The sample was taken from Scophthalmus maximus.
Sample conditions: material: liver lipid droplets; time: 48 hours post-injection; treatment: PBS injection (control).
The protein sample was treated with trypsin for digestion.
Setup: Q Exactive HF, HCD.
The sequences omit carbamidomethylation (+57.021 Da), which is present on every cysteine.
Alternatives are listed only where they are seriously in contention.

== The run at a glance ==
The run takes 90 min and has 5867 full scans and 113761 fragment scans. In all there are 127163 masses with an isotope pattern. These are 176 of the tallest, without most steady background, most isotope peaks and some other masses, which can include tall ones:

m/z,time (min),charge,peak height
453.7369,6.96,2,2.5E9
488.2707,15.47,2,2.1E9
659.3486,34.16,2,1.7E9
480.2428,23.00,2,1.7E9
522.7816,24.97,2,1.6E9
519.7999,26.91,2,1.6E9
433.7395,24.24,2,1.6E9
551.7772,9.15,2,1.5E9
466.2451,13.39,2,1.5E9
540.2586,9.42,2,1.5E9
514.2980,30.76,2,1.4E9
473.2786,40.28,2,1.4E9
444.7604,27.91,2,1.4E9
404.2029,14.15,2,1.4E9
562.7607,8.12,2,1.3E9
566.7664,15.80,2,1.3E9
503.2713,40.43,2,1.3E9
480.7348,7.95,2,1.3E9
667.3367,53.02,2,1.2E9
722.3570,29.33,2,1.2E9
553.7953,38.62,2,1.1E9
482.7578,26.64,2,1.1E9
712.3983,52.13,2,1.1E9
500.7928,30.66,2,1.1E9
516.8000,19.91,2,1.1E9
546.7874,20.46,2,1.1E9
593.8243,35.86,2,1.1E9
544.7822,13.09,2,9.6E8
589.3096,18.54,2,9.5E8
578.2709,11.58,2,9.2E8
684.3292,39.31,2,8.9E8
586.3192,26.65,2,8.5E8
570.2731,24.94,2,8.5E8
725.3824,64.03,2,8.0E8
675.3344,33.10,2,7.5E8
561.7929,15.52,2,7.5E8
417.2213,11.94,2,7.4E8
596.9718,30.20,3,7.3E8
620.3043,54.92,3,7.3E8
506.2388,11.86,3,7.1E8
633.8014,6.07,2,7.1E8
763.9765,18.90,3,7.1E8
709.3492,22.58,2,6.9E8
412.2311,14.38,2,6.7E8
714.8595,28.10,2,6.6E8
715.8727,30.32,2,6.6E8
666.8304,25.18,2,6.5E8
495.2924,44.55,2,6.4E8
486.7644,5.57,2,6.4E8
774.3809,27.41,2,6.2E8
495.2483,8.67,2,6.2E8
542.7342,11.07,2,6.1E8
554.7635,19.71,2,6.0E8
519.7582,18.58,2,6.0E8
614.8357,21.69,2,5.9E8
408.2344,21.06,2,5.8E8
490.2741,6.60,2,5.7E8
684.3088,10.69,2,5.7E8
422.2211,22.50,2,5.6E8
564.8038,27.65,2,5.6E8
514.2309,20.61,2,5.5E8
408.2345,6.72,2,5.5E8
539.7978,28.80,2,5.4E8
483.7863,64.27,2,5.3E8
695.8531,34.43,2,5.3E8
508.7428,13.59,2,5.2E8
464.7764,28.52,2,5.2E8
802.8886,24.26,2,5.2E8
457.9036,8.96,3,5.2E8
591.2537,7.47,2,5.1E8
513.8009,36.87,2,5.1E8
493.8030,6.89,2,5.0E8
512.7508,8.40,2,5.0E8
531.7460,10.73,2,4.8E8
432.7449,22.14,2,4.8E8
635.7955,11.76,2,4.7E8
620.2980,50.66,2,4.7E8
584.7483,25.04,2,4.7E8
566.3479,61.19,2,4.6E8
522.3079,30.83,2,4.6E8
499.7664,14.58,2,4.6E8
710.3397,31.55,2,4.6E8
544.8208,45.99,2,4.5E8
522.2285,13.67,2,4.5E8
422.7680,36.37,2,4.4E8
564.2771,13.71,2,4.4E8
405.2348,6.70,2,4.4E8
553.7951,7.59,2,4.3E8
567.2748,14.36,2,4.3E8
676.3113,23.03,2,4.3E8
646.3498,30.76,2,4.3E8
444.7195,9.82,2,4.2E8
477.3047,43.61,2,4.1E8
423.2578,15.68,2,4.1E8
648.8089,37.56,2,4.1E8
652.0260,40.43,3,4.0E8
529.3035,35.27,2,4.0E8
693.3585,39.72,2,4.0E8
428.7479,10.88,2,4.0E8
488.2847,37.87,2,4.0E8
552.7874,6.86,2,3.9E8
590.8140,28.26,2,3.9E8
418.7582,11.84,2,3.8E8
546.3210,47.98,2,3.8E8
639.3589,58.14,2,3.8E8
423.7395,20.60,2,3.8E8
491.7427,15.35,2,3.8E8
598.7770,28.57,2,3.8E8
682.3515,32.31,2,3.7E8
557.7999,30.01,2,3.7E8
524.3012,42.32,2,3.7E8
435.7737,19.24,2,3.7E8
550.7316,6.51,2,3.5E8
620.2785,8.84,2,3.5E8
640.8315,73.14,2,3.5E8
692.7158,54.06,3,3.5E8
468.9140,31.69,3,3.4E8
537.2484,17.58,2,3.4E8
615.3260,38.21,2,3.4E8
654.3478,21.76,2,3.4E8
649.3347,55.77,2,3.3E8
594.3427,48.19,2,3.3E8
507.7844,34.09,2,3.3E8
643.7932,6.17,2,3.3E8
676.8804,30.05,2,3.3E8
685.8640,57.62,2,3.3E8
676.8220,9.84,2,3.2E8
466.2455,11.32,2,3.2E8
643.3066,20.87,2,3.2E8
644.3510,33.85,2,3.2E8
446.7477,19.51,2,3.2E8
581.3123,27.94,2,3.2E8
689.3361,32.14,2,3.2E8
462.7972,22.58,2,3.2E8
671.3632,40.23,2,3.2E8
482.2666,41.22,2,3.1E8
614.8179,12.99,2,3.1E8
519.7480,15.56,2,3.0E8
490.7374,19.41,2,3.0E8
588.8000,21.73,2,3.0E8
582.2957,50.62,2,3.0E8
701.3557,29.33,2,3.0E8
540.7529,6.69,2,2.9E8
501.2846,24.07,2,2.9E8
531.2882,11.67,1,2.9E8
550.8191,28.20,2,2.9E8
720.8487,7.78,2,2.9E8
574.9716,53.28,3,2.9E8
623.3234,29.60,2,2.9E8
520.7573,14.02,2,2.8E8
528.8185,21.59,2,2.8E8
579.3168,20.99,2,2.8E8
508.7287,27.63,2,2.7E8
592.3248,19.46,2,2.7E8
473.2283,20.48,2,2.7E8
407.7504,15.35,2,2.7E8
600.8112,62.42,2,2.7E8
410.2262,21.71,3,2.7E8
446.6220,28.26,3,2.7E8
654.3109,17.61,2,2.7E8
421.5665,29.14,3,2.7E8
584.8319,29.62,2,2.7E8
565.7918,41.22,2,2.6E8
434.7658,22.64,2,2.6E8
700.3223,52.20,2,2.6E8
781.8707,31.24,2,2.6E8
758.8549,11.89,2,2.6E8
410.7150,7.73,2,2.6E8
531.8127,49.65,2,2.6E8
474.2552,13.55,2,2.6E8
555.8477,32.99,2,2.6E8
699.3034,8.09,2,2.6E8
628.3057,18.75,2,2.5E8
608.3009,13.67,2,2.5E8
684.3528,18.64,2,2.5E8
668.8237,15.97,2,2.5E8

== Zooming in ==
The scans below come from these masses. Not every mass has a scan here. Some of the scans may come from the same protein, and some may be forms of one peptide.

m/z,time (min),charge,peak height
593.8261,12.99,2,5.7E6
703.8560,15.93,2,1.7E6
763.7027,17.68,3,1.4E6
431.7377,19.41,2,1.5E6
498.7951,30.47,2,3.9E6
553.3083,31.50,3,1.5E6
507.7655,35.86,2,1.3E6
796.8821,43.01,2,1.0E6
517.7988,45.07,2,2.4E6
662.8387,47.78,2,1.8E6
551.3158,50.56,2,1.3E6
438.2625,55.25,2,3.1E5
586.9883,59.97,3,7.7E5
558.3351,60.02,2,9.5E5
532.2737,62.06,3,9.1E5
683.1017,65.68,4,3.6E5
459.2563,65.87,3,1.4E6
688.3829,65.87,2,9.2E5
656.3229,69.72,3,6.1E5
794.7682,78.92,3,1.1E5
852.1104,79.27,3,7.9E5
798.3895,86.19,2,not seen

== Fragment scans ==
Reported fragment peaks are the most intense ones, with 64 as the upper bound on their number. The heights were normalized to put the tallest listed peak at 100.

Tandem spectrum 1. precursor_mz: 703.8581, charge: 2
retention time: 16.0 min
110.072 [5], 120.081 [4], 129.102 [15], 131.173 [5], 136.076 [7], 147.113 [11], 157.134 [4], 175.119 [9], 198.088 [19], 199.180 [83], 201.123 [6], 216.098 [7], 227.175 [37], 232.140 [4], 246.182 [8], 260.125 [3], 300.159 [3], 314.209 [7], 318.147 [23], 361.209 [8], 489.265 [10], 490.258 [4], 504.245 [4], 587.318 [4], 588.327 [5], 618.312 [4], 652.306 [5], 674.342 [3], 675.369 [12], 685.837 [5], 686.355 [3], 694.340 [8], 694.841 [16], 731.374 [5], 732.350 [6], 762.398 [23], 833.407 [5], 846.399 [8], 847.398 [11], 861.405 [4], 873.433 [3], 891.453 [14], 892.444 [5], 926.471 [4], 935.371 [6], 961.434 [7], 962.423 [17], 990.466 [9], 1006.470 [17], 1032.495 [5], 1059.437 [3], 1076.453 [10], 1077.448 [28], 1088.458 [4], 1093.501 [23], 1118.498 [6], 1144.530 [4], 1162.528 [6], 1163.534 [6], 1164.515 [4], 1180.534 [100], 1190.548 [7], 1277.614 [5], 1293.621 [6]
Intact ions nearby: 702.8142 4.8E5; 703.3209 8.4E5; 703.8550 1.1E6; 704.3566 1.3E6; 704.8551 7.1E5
Call: LLSSDESSVQDVK
Match confidence: 99%
Lower-ranked matches: none
Interpreted peaks:
147.113 y1 +K
246.182 y2 +V
361.209 y3 +D
489.265 y4 +Q
675.369 y6 +SV
762.398 y7 +S
891.453 y8 +E
1006.470 y9 +D
1093.501 y10 +S
1180.534 y11 +S
1293.621 y12 +L
227.175 b2 +LL
314.209 b3 +S
732.350 b7
129.102 y1-H2O
873.433 y8-H2O
1162.528 y11-H2O
199.180 a2
201.123 internal-LS
1163.534 y11-H2O 13C

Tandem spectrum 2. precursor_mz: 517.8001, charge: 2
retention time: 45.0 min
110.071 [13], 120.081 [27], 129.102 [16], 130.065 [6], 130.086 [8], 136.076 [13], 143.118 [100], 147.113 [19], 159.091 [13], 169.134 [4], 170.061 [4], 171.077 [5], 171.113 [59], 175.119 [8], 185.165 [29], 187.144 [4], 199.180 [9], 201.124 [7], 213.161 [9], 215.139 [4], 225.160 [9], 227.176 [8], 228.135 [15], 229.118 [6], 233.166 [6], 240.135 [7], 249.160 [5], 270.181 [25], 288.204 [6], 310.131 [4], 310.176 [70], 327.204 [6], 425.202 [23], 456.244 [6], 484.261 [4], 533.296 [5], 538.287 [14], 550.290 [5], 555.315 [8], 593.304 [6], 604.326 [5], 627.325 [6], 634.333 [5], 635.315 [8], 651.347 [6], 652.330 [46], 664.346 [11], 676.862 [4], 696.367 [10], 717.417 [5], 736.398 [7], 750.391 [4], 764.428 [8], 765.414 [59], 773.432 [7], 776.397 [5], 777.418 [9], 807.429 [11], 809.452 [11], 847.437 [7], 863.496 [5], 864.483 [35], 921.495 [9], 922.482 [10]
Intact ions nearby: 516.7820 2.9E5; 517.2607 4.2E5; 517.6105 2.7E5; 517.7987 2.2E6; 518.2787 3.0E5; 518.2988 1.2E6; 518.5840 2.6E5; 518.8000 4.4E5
Call: LGFLTNELK
Match confidence: 75%
Lower-ranked matches: none
Interpreted peaks:
147.113 y1 +K
604.326 y5
717.417 y6 +L
864.483 y7 +F
921.495 y8 +G
171.113 b2 +LG
129.102 y1-H2O
130.086 y1-NH3
143.118 a2
120.081 Imm-F

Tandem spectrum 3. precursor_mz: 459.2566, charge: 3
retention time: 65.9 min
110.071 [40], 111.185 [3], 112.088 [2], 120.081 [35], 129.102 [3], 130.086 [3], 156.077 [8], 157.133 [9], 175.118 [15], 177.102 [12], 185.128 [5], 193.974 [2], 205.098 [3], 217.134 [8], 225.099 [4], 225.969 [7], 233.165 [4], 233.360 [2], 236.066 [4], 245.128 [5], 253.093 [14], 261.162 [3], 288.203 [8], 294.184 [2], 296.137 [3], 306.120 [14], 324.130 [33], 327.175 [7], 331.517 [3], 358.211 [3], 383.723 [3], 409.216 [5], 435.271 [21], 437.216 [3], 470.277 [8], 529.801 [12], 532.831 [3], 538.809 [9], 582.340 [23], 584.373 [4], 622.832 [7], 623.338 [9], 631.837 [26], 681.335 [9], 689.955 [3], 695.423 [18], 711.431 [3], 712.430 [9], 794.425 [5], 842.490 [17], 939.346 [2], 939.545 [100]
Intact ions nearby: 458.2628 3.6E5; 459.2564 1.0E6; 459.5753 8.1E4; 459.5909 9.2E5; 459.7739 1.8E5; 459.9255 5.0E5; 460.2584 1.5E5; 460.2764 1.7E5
Call: IADHPFLFFIR
Match confidence: 99%
Lower-ranked matches: none
Interpreted peaks:
175.118 y1 +R
288.203 y2 +I
435.271 y3 +F
582.340 y4 +F
695.423 y5 +L
842.490 y6 +F
939.545 y7 +P
470.277 y7++
538.809 y8++ +H
631.837 y10++ +AD
185.128 b2 +IA
437.216 b4 +DH
681.335 b6 +PF
794.425 b7 +L
622.832 y10-H2O++
157.133 a2
409.216 a4
217.134 internal-PF-CO
225.099 internal-DH-CO
233.165 internal-FL-CO
245.128 internal-PF
253.093 internal-DH
261.162 internal-FL
324.130 internal-ADH
358.211 internal-PFL
110.071 Imm-H
112.088 Imm-R-NH3
120.081 Imm-F
623.338 y10-H2O++ 13C

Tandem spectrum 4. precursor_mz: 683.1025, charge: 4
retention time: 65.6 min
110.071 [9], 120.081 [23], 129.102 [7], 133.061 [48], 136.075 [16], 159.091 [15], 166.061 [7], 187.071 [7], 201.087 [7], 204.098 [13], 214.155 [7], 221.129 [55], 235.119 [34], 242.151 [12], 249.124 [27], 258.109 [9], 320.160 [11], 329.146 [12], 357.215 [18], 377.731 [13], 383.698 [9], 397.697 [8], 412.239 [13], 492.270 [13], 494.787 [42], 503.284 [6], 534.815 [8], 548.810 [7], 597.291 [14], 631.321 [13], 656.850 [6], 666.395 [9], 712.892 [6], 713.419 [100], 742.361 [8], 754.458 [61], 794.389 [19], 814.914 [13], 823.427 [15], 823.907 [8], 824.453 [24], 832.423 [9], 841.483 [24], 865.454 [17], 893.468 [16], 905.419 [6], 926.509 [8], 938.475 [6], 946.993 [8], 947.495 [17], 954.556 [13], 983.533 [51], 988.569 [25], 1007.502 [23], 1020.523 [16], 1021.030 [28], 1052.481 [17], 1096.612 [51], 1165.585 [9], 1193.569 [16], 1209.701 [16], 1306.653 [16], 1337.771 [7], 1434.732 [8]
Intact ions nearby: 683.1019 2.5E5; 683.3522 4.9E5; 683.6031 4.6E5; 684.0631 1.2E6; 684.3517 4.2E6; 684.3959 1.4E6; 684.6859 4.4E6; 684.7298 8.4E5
Call: TFAEQIFYTGFIHADPHPGNVLVR
Match confidence: 90%
Lower-ranked matches: none
Interpreted peaks:
754.458 y7
377.731 y7++
988.569 y9 +PH
494.787 y9++
712.892 y13++
865.454 y16++ +TGF
946.993 y17++ +Y
1020.523 y18++ +F
249.124 b2 +TF
320.160 b3 +A
938.475 y17-NH3++
221.129 a2
329.146 internal-AEQ
110.071 Imm-H
120.081 Imm-F
136.075 Imm-Y
947.495 y17++ 13C
1021.030 y18++ 13C
Likely also present: KGPNIVGPYGLLQPIADGIK, charge 3, m/z 684.06; its peaks: y5 503.284, b7 666.395, y7 713.419, y8 841.483, b9 926.509, y9 954.556, b10 983.533, b11 1096.612, b12 1209.701

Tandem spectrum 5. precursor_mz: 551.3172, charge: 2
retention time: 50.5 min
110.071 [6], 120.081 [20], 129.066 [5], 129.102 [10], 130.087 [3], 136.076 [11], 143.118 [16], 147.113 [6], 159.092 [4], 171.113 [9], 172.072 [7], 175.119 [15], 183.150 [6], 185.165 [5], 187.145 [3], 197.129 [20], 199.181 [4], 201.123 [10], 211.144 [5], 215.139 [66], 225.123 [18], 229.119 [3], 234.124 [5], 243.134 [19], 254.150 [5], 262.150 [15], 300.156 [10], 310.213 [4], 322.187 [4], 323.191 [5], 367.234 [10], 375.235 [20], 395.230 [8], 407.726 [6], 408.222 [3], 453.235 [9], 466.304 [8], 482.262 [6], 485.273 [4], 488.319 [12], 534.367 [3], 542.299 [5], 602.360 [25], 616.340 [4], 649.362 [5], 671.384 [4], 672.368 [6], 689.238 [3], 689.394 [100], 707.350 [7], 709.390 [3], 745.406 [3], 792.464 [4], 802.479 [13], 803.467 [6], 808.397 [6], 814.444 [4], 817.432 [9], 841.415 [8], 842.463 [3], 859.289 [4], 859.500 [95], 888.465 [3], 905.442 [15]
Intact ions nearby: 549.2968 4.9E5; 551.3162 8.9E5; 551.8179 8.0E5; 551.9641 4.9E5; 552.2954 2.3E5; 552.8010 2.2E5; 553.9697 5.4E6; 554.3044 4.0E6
Call: ELGLSNILSR
Match confidence: 99%
Lower-ranked matches: none
Interpreted peaks:
175.119 y1 +R
262.150 y2 +S
375.235 y3 +L
488.319 y4 +I
602.360 y5 +N
689.394 y6 +S
802.479 y7 +L
859.500 y8 +G
243.134 b2 +EL
300.156 b3 +G
671.384 y6-H2O
672.368 y6-NH3
225.123 b2-H2O
395.230 b4-H2O
482.262 b5-H2O
709.390 b7-H2O
215.139 a2
143.118 internal-LG-CO
171.113 internal-LG
201.123 internal-LS

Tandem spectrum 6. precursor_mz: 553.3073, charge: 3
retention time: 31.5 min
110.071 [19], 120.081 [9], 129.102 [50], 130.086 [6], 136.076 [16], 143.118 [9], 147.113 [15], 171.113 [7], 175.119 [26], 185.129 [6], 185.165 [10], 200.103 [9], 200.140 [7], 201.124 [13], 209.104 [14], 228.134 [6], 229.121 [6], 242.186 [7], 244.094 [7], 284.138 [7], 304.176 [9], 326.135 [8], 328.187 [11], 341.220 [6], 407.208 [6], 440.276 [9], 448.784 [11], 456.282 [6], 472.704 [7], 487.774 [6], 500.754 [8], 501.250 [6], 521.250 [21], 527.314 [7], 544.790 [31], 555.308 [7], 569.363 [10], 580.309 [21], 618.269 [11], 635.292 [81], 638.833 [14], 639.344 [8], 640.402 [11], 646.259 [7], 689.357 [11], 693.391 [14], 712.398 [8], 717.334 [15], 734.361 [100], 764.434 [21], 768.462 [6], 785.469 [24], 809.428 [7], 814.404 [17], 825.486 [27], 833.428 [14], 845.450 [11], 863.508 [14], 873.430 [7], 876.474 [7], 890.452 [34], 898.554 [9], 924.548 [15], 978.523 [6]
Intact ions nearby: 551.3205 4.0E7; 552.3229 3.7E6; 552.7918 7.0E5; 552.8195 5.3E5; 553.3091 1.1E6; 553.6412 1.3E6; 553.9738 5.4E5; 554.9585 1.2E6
Call: IKDVLAQGVVNNMTR
Match confidence: 99%
Lower-ranked matches: none
Interpreted peaks:
175.119 y1 +R
407.208 y3 +MT
521.250 y4 +N
635.292 y5 +N
734.361 y6 +V
833.428 y7 +V
890.452 y8 +G
242.186 b2 +IK
456.282 b4 +DV
569.363 b5 +L
640.402 b6 +A
768.462 b7 +Q
825.486 b8 +G
924.548 b9 +V
618.269 y5-NH3
717.334 y6-NH3
873.430 y8-NH3
500.754 y9-H2O++
501.250 y9-NH3++
185.129 internal-LA
200.103 internal-AQ
328.187 internal-DVL
Likely also present: QDVALYIER, charge 2, m/z 553.80; its peaks: b2 244.094, y4 580.309, y5 693.391, y6 764.434, y8 978.523

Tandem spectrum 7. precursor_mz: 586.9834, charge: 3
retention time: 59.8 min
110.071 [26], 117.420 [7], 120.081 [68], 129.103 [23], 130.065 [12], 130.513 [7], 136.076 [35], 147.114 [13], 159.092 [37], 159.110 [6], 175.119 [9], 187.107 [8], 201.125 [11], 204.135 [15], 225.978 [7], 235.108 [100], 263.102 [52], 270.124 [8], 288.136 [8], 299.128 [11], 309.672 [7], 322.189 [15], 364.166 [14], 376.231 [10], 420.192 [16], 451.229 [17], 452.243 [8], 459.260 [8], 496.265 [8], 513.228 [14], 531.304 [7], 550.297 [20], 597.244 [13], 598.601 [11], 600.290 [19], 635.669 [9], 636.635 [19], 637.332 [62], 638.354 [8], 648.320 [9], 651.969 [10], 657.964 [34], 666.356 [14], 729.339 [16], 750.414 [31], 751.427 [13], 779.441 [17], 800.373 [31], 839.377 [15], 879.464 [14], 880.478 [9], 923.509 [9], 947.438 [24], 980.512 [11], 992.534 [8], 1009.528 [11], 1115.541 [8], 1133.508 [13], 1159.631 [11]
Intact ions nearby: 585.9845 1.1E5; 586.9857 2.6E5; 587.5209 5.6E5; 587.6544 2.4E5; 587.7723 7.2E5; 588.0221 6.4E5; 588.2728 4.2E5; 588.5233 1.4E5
Call: SLLHNTLTELSVEFR
Match confidence: 99%
Lower-ranked matches: none
Interpreted peaks:
175.119 y1 +R
322.189 y2 +F
451.229 y3 +E
550.297 y4 +V
637.332 y5 +S
750.414 y6 +L
879.464 y7 +E
980.512 y8 +T
201.125 b2 +SL
666.356 b6
779.441 b7 +L
880.478 b8 +T
1009.528 b9 +E
496.265 b9-H2O++
110.071 Imm-H
120.081 Imm-F
Likely also present: DFLPQSHM(+15.99)IEWFAEHVCGK, charge 4, m/z 587.52; its peaks: y1 147.114, y2 204.135, b2 263.102, y3 364.166, y5 600.290, y6 729.339, y7 800.373, y8 947.438

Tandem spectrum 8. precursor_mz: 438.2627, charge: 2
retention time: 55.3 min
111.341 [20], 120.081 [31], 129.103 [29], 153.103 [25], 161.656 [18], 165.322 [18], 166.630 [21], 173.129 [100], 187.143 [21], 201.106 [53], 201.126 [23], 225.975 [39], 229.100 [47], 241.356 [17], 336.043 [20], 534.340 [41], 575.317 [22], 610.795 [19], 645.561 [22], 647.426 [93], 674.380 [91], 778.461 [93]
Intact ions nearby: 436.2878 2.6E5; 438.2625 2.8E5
Call: PMLLVFR
Match confidence: 95%
Lower-ranked matches: none
Interpreted peaks:
534.340 y4
647.426 y5 +L
778.461 y6 +M
229.100 b2 +PM
201.106 a2
120.081 Imm-F

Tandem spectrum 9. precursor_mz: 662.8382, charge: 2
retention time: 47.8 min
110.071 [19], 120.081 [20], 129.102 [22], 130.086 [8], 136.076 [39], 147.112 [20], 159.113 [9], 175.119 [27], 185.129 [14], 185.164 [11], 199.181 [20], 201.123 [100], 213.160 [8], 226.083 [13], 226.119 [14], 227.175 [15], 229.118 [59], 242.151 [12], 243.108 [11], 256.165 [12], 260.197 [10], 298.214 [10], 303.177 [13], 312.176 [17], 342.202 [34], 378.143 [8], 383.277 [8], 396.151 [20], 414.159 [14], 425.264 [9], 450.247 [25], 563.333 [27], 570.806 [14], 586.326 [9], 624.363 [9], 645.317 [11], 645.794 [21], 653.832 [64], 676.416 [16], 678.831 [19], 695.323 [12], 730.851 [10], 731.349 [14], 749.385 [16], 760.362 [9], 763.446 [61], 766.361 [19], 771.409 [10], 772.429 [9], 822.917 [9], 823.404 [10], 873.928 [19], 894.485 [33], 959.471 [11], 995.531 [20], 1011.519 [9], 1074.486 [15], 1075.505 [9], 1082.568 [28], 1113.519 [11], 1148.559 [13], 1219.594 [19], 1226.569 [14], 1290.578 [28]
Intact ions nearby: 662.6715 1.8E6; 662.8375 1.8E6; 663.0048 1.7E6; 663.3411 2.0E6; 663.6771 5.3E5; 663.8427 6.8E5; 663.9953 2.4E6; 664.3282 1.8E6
Call: QNSTMSILFAGR
Match confidence: 99%
Lower-ranked matches: none
Interpreted peaks:
175.119 y1 +R
303.177 y3 +AG
450.247 y4 +F
563.333 y5 +L
676.416 y6 +I
763.446 y7 +S
894.485 y8 +M
995.531 y9 +T
1082.568 y10 +S
243.108 b2 +QN
226.083 b2-NH3
414.159 b4-NH3
653.832 parent-H2O++
120.081 Imm-F
Likely also present: DILLAAVSEDSTM(+15.99)AQIHR, charge 3, m/z 662.67; its peaks: b2 229.118, y2 312.176, b3 342.202, y3 425.264, y8 959.471, y11 1290.578

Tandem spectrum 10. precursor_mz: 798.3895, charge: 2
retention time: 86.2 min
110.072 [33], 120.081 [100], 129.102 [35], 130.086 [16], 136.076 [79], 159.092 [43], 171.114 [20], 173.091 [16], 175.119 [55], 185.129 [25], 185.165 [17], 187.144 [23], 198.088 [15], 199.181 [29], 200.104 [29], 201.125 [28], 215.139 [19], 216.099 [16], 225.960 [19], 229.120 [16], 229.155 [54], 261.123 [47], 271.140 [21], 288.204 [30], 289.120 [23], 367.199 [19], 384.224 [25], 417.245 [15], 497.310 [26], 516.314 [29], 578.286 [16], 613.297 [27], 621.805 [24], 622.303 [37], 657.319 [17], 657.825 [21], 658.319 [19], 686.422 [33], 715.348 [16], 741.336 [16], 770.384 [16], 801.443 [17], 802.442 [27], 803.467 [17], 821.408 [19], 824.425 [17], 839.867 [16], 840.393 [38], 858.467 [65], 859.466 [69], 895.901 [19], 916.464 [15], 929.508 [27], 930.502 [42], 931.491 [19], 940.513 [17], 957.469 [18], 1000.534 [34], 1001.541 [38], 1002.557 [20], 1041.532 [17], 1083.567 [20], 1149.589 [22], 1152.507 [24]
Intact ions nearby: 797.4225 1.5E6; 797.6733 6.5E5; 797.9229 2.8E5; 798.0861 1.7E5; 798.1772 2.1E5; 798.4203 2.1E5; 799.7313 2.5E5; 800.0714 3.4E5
Call: not identified
Some peaks fit a peptide that may have been co-isolated: QAAIISAEGDSQAALLIANSLM(+15.99)AAGDGLVELR, charge 4, m/z 796.92; its peaks: y1 175.119, b2 200.104, b3 271.140, y2 288.204, b4 384.224, y3 417.245, b5 497.310, y4 516.314, y6 686.422, y7 801.443, y8 858.467, y9 929.508

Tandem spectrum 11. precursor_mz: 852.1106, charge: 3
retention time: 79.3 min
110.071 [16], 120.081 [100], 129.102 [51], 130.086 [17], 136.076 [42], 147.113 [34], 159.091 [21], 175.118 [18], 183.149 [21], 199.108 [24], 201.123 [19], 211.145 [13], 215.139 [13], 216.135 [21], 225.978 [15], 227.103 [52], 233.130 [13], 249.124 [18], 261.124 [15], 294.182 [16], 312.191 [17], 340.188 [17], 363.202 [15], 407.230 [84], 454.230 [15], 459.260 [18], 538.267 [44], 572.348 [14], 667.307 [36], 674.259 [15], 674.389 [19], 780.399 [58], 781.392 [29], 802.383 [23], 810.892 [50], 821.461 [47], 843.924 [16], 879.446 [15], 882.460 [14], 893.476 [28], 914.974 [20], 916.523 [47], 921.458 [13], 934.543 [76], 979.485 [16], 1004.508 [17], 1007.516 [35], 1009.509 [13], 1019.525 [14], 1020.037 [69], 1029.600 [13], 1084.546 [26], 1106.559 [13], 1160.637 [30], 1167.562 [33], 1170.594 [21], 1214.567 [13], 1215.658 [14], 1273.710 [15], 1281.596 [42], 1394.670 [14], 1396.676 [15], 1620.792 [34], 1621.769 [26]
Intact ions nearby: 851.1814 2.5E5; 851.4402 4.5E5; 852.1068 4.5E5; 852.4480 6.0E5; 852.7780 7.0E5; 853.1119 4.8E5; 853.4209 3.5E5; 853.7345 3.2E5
Call: SKFPLTFIPEINCNLLEMPYK
Match confidence: 99%
Lower-ranked matches: none
Interpreted peaks:
147.113 y1 +K
407.230 y3 +PY
538.267 y4 +M
667.307 y5 +E
780.399 y6 +L
893.476 y7 +L
1007.516 y8 +N
1167.562 y9 +C
1281.596 y10 +N
1394.670 y11 +I
1620.792 y13 +PE
810.892 y13++
216.135 b2 +SK
363.202 b3 +F
674.389 b6 +PLT
821.461 b7 +F
934.543 b8 +I
1160.637 b10 +PE
1273.710 b11 +I
129.102 y1-H2O
130.086 y1-NH3
261.124 y4-NH3++
802.383 y13-NH3++
199.108 b2-NH3
916.523 b8-H2O
459.260 b8-NH3++
879.446 b15-NH3++
183.149 internal-PL-CO
211.145 internal-PL
215.139 internal-LT
227.103 internal-PE
249.124 internal-TF
294.182 internal-PLT-H2O
312.191 internal-PLT
340.188 internal-IPE
454.230 internal-PEIN
572.348 internal-PLTFI
120.081 Imm-F
136.076 Imm-Y

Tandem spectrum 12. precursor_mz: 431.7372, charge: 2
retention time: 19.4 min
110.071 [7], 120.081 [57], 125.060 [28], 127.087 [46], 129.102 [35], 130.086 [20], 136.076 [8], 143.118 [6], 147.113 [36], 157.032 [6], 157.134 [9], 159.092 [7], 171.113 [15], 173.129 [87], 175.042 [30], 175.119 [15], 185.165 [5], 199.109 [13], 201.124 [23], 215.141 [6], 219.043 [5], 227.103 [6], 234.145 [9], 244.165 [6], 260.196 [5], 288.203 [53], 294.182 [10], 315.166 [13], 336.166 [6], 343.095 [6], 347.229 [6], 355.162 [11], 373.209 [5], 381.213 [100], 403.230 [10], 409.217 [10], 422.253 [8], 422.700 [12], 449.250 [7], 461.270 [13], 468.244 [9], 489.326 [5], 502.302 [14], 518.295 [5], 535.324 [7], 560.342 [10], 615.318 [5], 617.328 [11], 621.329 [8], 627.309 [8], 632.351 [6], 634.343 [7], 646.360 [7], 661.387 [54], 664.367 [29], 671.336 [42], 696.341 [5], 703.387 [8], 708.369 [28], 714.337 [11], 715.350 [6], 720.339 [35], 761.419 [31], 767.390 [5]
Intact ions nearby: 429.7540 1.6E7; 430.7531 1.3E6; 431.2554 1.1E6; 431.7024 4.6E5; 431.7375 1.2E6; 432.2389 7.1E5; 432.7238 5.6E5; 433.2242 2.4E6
Call: TPEQLFK
Match confidence: 99%
Lower-ranked matches: none
Interpreted peaks:
147.113 y1 +K
294.182 y2 +F
535.324 y4 +QL
664.367 y5 +E
761.419 y6 +P
381.213 y6++
199.109 b2 +TP
129.102 y1-H2O
130.086 y1-NH3
518.295 y4-NH3
646.360 y5-H2O
171.113 a2
355.162 internal-PEQ
468.244 internal-PEQL
615.318 internal-PEQLF
120.081 Imm-F

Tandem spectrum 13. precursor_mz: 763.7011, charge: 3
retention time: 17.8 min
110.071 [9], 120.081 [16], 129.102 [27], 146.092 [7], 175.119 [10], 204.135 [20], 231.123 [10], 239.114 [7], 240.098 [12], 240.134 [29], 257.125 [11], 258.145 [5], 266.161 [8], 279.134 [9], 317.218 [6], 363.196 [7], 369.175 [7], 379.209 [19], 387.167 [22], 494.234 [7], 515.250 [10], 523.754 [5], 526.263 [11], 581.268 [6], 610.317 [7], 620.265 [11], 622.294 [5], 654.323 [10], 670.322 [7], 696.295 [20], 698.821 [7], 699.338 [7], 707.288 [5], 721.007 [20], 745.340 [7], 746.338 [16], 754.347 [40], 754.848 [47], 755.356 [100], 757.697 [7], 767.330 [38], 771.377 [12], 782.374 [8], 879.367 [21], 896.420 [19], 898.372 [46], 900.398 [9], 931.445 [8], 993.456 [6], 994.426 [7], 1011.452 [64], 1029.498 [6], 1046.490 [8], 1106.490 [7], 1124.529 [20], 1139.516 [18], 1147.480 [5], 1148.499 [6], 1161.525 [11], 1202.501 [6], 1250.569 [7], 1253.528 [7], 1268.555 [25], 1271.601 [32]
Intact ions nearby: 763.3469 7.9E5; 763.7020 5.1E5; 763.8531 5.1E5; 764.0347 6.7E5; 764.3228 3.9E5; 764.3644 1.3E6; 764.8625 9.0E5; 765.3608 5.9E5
Call: KHYSAELEAVDFQTSHEAAR
Match confidence: 90%
Lower-ranked matches: none
Interpreted peaks:
175.119 y1 +R
670.322 y6
771.377 y7 +T
1046.490 y9 +FQ
523.754 y9++
1161.525 y10 +D
581.268 y10++
721.007 y19+++
266.161 b2 +KH
1029.498 b9
515.250 b9++
622.294 b11++ +VD
754.347 y7-NH3
757.697 parent-H2O+++
110.071 Imm-H
120.081 Imm-F
Likely also present: EKEQLMASDDFGR, charge 2, m/z 763.35; its peaks: b2 258.145, y3 379.209, y4 494.234, y6 696.295, y7 767.330, y8 898.372, y9 1011.452, y10 1139.516, y11 1268.555

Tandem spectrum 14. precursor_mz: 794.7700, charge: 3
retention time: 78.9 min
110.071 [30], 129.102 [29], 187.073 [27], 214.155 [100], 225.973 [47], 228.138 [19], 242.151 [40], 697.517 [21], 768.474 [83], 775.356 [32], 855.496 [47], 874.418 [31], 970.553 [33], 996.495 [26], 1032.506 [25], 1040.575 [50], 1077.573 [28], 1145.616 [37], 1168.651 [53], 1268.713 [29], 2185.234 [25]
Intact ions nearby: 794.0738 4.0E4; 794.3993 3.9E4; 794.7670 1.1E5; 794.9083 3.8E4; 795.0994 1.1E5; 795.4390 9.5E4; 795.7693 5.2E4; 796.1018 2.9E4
Call: none found

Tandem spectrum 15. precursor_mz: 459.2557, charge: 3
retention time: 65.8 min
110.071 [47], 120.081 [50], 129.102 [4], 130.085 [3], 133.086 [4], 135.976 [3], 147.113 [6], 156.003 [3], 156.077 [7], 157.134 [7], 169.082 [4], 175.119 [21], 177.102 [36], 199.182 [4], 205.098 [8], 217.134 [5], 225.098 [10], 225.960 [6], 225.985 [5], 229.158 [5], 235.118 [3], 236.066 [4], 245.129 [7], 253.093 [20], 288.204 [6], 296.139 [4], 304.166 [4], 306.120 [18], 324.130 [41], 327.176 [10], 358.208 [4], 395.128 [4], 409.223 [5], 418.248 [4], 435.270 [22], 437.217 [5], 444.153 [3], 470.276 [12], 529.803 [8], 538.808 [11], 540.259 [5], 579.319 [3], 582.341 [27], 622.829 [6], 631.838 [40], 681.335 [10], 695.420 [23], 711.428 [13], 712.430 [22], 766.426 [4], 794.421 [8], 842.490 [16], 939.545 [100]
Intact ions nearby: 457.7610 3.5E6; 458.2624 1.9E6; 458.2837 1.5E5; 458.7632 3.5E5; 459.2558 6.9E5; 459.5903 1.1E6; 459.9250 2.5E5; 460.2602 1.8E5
The same precursor as scan 3 and at about the same time. Shared peaks include scan 3's y3, y4, y5, y6, y7, y7++, y8++ and y10++.
Call: IADHPFLFFIR
Match confidence: 99%
Lower-ranked matches: none
Interpreted peaks:
175.119 y1 +R
288.204 y2 +I
435.270 y3 +F
582.341 y4 +F
695.420 y5 +L
842.490 y6 +F
939.545 y7 +P
470.276 y7++
538.808 y8++ +H
631.838 y10++ +AD
437.217 b4
681.335 b6 +PF
794.421 b7 +L
418.248 y3-NH3
622.829 y10-H2O++
157.134 a2
409.223 a4
766.426 a7
217.134 internal-PF-CO
225.098 internal-DH-CO
235.118 internal-HP
245.129 internal-PF
253.093 internal-DH
324.130 internal-ADH
110.071 Imm-H
120.081 Imm-F

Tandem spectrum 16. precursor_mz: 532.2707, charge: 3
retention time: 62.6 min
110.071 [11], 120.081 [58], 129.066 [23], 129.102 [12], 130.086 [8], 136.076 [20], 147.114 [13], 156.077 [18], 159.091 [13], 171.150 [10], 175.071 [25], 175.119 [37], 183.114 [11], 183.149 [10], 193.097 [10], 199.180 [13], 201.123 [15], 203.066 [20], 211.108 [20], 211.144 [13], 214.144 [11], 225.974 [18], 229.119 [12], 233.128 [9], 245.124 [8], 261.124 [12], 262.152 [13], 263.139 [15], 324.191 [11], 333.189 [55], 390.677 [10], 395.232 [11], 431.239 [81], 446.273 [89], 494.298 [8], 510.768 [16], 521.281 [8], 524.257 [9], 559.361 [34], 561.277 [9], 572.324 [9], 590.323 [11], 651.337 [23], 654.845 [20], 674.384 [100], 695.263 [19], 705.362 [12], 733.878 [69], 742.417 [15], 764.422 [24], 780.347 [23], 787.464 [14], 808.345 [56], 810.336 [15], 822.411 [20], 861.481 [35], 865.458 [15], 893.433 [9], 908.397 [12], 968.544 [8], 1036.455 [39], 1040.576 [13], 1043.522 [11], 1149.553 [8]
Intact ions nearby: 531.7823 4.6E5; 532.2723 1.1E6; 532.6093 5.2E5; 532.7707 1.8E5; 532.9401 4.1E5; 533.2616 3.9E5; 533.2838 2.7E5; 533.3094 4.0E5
Call: none found

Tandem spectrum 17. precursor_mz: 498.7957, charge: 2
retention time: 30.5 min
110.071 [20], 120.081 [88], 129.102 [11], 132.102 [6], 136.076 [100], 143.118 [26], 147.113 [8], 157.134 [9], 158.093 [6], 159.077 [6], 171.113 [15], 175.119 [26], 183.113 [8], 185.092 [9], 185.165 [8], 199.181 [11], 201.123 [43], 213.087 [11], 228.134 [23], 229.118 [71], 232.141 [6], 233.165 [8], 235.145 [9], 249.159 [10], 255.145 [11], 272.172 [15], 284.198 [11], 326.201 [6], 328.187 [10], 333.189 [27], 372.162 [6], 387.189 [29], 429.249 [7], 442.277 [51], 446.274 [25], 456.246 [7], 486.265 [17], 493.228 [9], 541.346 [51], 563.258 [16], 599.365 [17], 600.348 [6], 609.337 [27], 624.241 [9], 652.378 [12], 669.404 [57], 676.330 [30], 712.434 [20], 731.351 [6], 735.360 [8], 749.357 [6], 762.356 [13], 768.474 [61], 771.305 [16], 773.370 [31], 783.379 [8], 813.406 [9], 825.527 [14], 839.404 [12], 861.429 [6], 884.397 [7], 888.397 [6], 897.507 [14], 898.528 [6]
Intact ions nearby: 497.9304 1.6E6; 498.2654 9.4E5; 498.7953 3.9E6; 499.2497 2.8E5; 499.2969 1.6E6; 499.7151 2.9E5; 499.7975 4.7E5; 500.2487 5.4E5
Call: VEVQVGLPR
Match confidence: 99%
Lower-ranked matches: none
Interpreted peaks:
175.119 y1 +R
272.172 y2 +P
442.277 y4 +GL
541.346 y5 +V
669.404 y6 +Q
768.474 y7 +V
229.118 b2 +VE
328.187 b3 +V
456.246 b4 +Q
158.093 y1-NH3
255.145 y2-NH3
652.378 y6-NH3
201.123 a2

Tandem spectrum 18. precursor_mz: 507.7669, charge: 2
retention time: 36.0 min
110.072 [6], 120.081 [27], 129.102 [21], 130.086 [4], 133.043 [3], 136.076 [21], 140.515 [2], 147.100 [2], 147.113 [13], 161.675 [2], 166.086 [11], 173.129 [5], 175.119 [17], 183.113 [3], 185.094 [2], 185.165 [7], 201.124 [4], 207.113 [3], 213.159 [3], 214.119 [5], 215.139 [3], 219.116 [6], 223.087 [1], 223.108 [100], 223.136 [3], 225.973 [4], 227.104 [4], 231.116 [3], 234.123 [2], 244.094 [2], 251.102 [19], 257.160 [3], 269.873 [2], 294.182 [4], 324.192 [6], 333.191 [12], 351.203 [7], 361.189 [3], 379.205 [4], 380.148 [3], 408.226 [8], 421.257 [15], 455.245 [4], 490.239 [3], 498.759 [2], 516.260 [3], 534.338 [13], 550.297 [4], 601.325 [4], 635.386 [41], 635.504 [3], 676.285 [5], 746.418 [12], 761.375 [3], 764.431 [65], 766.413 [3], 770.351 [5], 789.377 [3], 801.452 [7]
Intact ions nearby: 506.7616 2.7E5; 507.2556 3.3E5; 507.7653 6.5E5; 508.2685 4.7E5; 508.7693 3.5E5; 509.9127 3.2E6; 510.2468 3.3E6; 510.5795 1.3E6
Call: SYETLFVR
Match confidence: 99%
Lower-ranked matches: none
Interpreted peaks:
175.119 y1 +R
421.257 y3 +FV
534.338 y4 +L
635.386 y5 +T
764.431 y6 +E
251.102 b2 +SY
380.148 b3 +E
257.160 y2-NH3
746.418 y6-H2O
455.245 y7-H2O++
223.108 a2
498.759 parent-H2O++
215.139 internal-TL
120.081 Imm-F
136.076 Imm-Y

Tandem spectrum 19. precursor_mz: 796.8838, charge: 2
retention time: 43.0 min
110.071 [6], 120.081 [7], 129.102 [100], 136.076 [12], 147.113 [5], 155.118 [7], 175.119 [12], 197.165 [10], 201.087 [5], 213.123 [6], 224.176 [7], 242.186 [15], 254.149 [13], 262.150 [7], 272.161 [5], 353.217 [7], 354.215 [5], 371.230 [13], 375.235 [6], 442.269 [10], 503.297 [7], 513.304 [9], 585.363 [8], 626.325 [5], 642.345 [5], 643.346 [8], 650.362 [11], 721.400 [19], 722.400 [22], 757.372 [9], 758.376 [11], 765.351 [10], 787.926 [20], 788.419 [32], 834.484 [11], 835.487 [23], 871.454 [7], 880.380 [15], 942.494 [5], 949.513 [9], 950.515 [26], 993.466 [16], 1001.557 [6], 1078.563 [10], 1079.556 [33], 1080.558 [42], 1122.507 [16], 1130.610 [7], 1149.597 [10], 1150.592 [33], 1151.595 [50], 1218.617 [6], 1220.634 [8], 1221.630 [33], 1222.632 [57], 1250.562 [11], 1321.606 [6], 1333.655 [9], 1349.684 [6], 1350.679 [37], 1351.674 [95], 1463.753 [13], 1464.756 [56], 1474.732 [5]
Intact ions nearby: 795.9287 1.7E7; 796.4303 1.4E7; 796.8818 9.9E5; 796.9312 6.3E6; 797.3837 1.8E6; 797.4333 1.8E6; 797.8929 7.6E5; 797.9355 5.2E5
Call: GTLAQELDFENEAR
Match confidence: 90%
Lower-ranked matches: none
Interpreted peaks:
175.119 y1 +R
765.351 y6
880.380 y7 +D
993.466 y8 +L
1122.507 y9 +E
1250.562 y10 +Q
1321.606 y11 +A
272.161 b3 +GTL
254.149 b3-H2O
120.081 Imm-F
Likely also present: KLEAAEDIAFQLSR, charge 2, m/z 795.93; its peaks: b2 242.186, y2 262.150, b3 371.230, y3 375.235, b4 442.269, y4 503.297, b5 513.304, b6 642.345, y5 650.362, y6 721.400, b7 757.372, y7 834.484, y8 949.513, y10 1149.597, y11 1220.634

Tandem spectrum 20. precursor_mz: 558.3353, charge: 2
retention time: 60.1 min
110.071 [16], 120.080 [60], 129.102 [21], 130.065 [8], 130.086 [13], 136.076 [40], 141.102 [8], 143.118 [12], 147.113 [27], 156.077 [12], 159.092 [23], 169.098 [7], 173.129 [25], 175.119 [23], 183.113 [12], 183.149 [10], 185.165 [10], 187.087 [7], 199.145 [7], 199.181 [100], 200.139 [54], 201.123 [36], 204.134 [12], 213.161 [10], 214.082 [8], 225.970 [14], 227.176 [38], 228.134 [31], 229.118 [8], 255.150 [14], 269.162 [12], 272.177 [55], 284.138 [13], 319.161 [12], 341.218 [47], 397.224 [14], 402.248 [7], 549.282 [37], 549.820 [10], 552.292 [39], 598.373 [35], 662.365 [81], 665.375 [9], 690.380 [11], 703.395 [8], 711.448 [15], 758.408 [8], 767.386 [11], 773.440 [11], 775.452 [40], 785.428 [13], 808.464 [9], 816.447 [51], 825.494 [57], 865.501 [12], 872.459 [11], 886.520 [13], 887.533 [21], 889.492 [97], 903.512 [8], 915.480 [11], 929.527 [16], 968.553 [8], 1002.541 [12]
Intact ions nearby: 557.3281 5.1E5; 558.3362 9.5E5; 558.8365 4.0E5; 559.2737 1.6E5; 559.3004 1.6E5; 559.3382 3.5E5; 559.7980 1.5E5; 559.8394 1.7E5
Call: LLNILM(+15.99)NLR
Match confidence: 99%
Lower-ranked matches: none
Interpreted peaks:
175.119 y1 +R
402.248 y3 +NL
549.282 y4 +M(+15.99)
662.365 y5 +L
775.452 y6 +I
889.492 y7 +N
227.176 b2 +LL
341.218 b3 +N
711.448 y6-CH4SO
825.494 y7-CH4SO
872.459 y7-NH3
199.181 a2
549.820 parent-NH3++

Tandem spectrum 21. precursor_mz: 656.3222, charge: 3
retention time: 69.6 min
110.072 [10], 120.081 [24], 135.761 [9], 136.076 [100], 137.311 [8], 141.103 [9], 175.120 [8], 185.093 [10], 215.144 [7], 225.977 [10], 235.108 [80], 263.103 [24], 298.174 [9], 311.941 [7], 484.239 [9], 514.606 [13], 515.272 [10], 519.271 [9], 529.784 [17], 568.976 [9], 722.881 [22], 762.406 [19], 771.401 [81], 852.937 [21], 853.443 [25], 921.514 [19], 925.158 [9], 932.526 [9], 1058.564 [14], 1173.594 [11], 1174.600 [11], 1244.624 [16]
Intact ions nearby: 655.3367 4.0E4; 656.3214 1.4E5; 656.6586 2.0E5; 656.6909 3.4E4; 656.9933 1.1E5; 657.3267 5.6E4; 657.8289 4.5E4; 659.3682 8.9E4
Call: DFYPSIADHYIEVLER
Match confidence: 99%
Lower-ranked matches: none
Interpreted peaks:
175.120 y1 +R
921.514 y7
1058.564 y8 +H
529.784 y8++
1173.594 y9 +D
1244.624 y10 +A
722.881 y12++ +SI
771.401 y13++ +P
514.606 y13+++
852.937 y14++ +Y
263.103 b2 +DF
762.406 y13-H2O++
235.108 a2
185.093 internal-PS
298.174 internal-PSI
484.239 internal-PSIAD
110.072 Imm-H
120.081 Imm-F
136.076 Imm-Y
853.443 y14++ 13C
1174.600 y9 13C

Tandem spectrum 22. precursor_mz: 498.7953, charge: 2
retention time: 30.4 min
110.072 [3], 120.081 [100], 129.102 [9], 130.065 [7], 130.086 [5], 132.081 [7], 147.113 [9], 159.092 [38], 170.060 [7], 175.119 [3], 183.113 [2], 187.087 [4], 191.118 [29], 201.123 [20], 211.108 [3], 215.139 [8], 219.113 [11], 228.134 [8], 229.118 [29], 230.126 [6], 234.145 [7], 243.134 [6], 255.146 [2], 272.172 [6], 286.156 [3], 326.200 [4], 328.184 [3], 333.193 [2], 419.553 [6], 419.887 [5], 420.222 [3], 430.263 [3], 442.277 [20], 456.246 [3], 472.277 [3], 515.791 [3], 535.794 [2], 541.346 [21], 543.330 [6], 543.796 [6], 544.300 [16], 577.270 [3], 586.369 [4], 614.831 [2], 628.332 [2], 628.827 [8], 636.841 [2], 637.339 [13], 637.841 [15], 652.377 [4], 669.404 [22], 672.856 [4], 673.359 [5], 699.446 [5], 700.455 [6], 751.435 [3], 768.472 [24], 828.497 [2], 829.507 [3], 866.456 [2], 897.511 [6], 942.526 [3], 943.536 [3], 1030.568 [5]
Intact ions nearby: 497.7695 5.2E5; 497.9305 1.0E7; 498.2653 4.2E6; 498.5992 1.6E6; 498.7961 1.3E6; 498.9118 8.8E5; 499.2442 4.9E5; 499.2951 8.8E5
The same precursor as scan 17 and at about the same time. The peaks in common include scan 17's b3, b4, y1, y2, y4, y5, y6 and y7.
Call: VEVQVGLPR
Match confidence: 99%
Lower-ranked matches: none
Interpreted peaks:
175.119 y1 +R
272.172 y2 +P
442.277 y4 +GL
541.346 y5 +V
669.404 y6 +Q
768.472 y7 +V
897.511 y8 +E
229.118 b2 +VE
328.184 b3 +V
456.246 b4 +Q
255.146 y2-NH3
652.377 y6-NH3
211.108 b2-H2O
201.123 a2

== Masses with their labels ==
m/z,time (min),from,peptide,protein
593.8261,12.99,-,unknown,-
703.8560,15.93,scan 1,LLSSDESSVQDVK,E3 ubiquitin ligase TRAF3IP2 (A0A6A4TIE2)
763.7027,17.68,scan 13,KHYSAELEAVDFQTSHEAAR,Serpin B6 (A0A8D2ZI80)
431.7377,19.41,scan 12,TPEQLFK,ABC1 domain containing protein (A0A2U9BLK2)
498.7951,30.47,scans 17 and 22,VEVQVGLPR,Serpin B6 (A0A8D2ZI80)
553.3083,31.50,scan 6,IKDVLAQGVVNNMTR,Serpin B6 (A0A8D2ZI80)
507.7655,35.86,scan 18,SYETLFVR,Leprecan-like alpha-helical domain-containing protein (A0A6A4S031)
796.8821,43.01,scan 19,GTLAQELDFENEAR,ABC1 domain containing protein (A0A2U9BLK2)
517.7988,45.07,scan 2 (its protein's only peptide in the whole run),LGFLTNELK (uncertain),"enpp5, if the peptide is right (rests on one peptide)"
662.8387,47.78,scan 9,QNSTMSILFAGR,Serpin B6 (A0A8D2ZI80)
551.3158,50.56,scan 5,ELGLSNILSR,ABC1 domain containing protein (A0A2U9BLK2)
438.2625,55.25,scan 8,PMLLVFR,ABC1 domain containing protein (A0A2U9BLK2)
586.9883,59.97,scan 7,SLLHNTLTELSVEFR,E3 ubiquitin ligase TRAF3IP2 (A0A6A4TIE2)
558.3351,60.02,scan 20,LLNILM(+15.99)NLR,E3 ubiquitin ligase TRAF3IP2 (A0A6A4TIE2)
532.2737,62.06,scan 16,unknown,-
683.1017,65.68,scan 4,TFAEQIFYTGFIHADPHPGNVLVR,ABC1 domain containing protein (A0A2U9BLK2)
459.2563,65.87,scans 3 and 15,IADHPFLFFIR,Serpin B6 (A0A8D2ZI80)
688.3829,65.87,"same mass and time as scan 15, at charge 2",IADHPFLFFIR,Serpin B6 (A0A8D2ZI80)
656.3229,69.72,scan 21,DFYPSIADHYIEVLER,Leprecan-like alpha-helical domain-containing protein (A0A6A4S031)
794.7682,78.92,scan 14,unknown,-
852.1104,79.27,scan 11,SKFPLTFIPEINCNLLEMPYK,Serpin B6 (A0A8D2ZI80)
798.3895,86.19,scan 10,unknown,-

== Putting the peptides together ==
- Scans 1, 7 and 20: 3 peptides of E3 ubiquitin ligase TRAF3IP2 (F2P81_006163, A0A6A4TIE2). These scans cover residues 67-81, 194-202 and 408-420 of its 1171 residues.
- Scans 3, 6, 9, 11, 13, 15, 17 and 22: 6 peptides of Serpin B6 (LOC118291382, A0A8D2ZI80). These scans cover residues 152-171, 186-200, 244-264, 309-317 and 396-418 of its 423 residues.
- Scans 4, 5, 8, 12 and 19: 5 peptides of ABC1 domain containing protein (SMAX5B_016261, A0A2U9BLK2). These scans cover residues 252-258, 329-342, 405-428, 499-508 and 535-541 of its 638 residues.
- Scans 18 and 21: 2 peptides of Leprecan-like alpha-helical domain-containing protein (F2P81_023594, A0A6A4S031). These scans cover residues 163-170 and 216-231 of its 467 residues.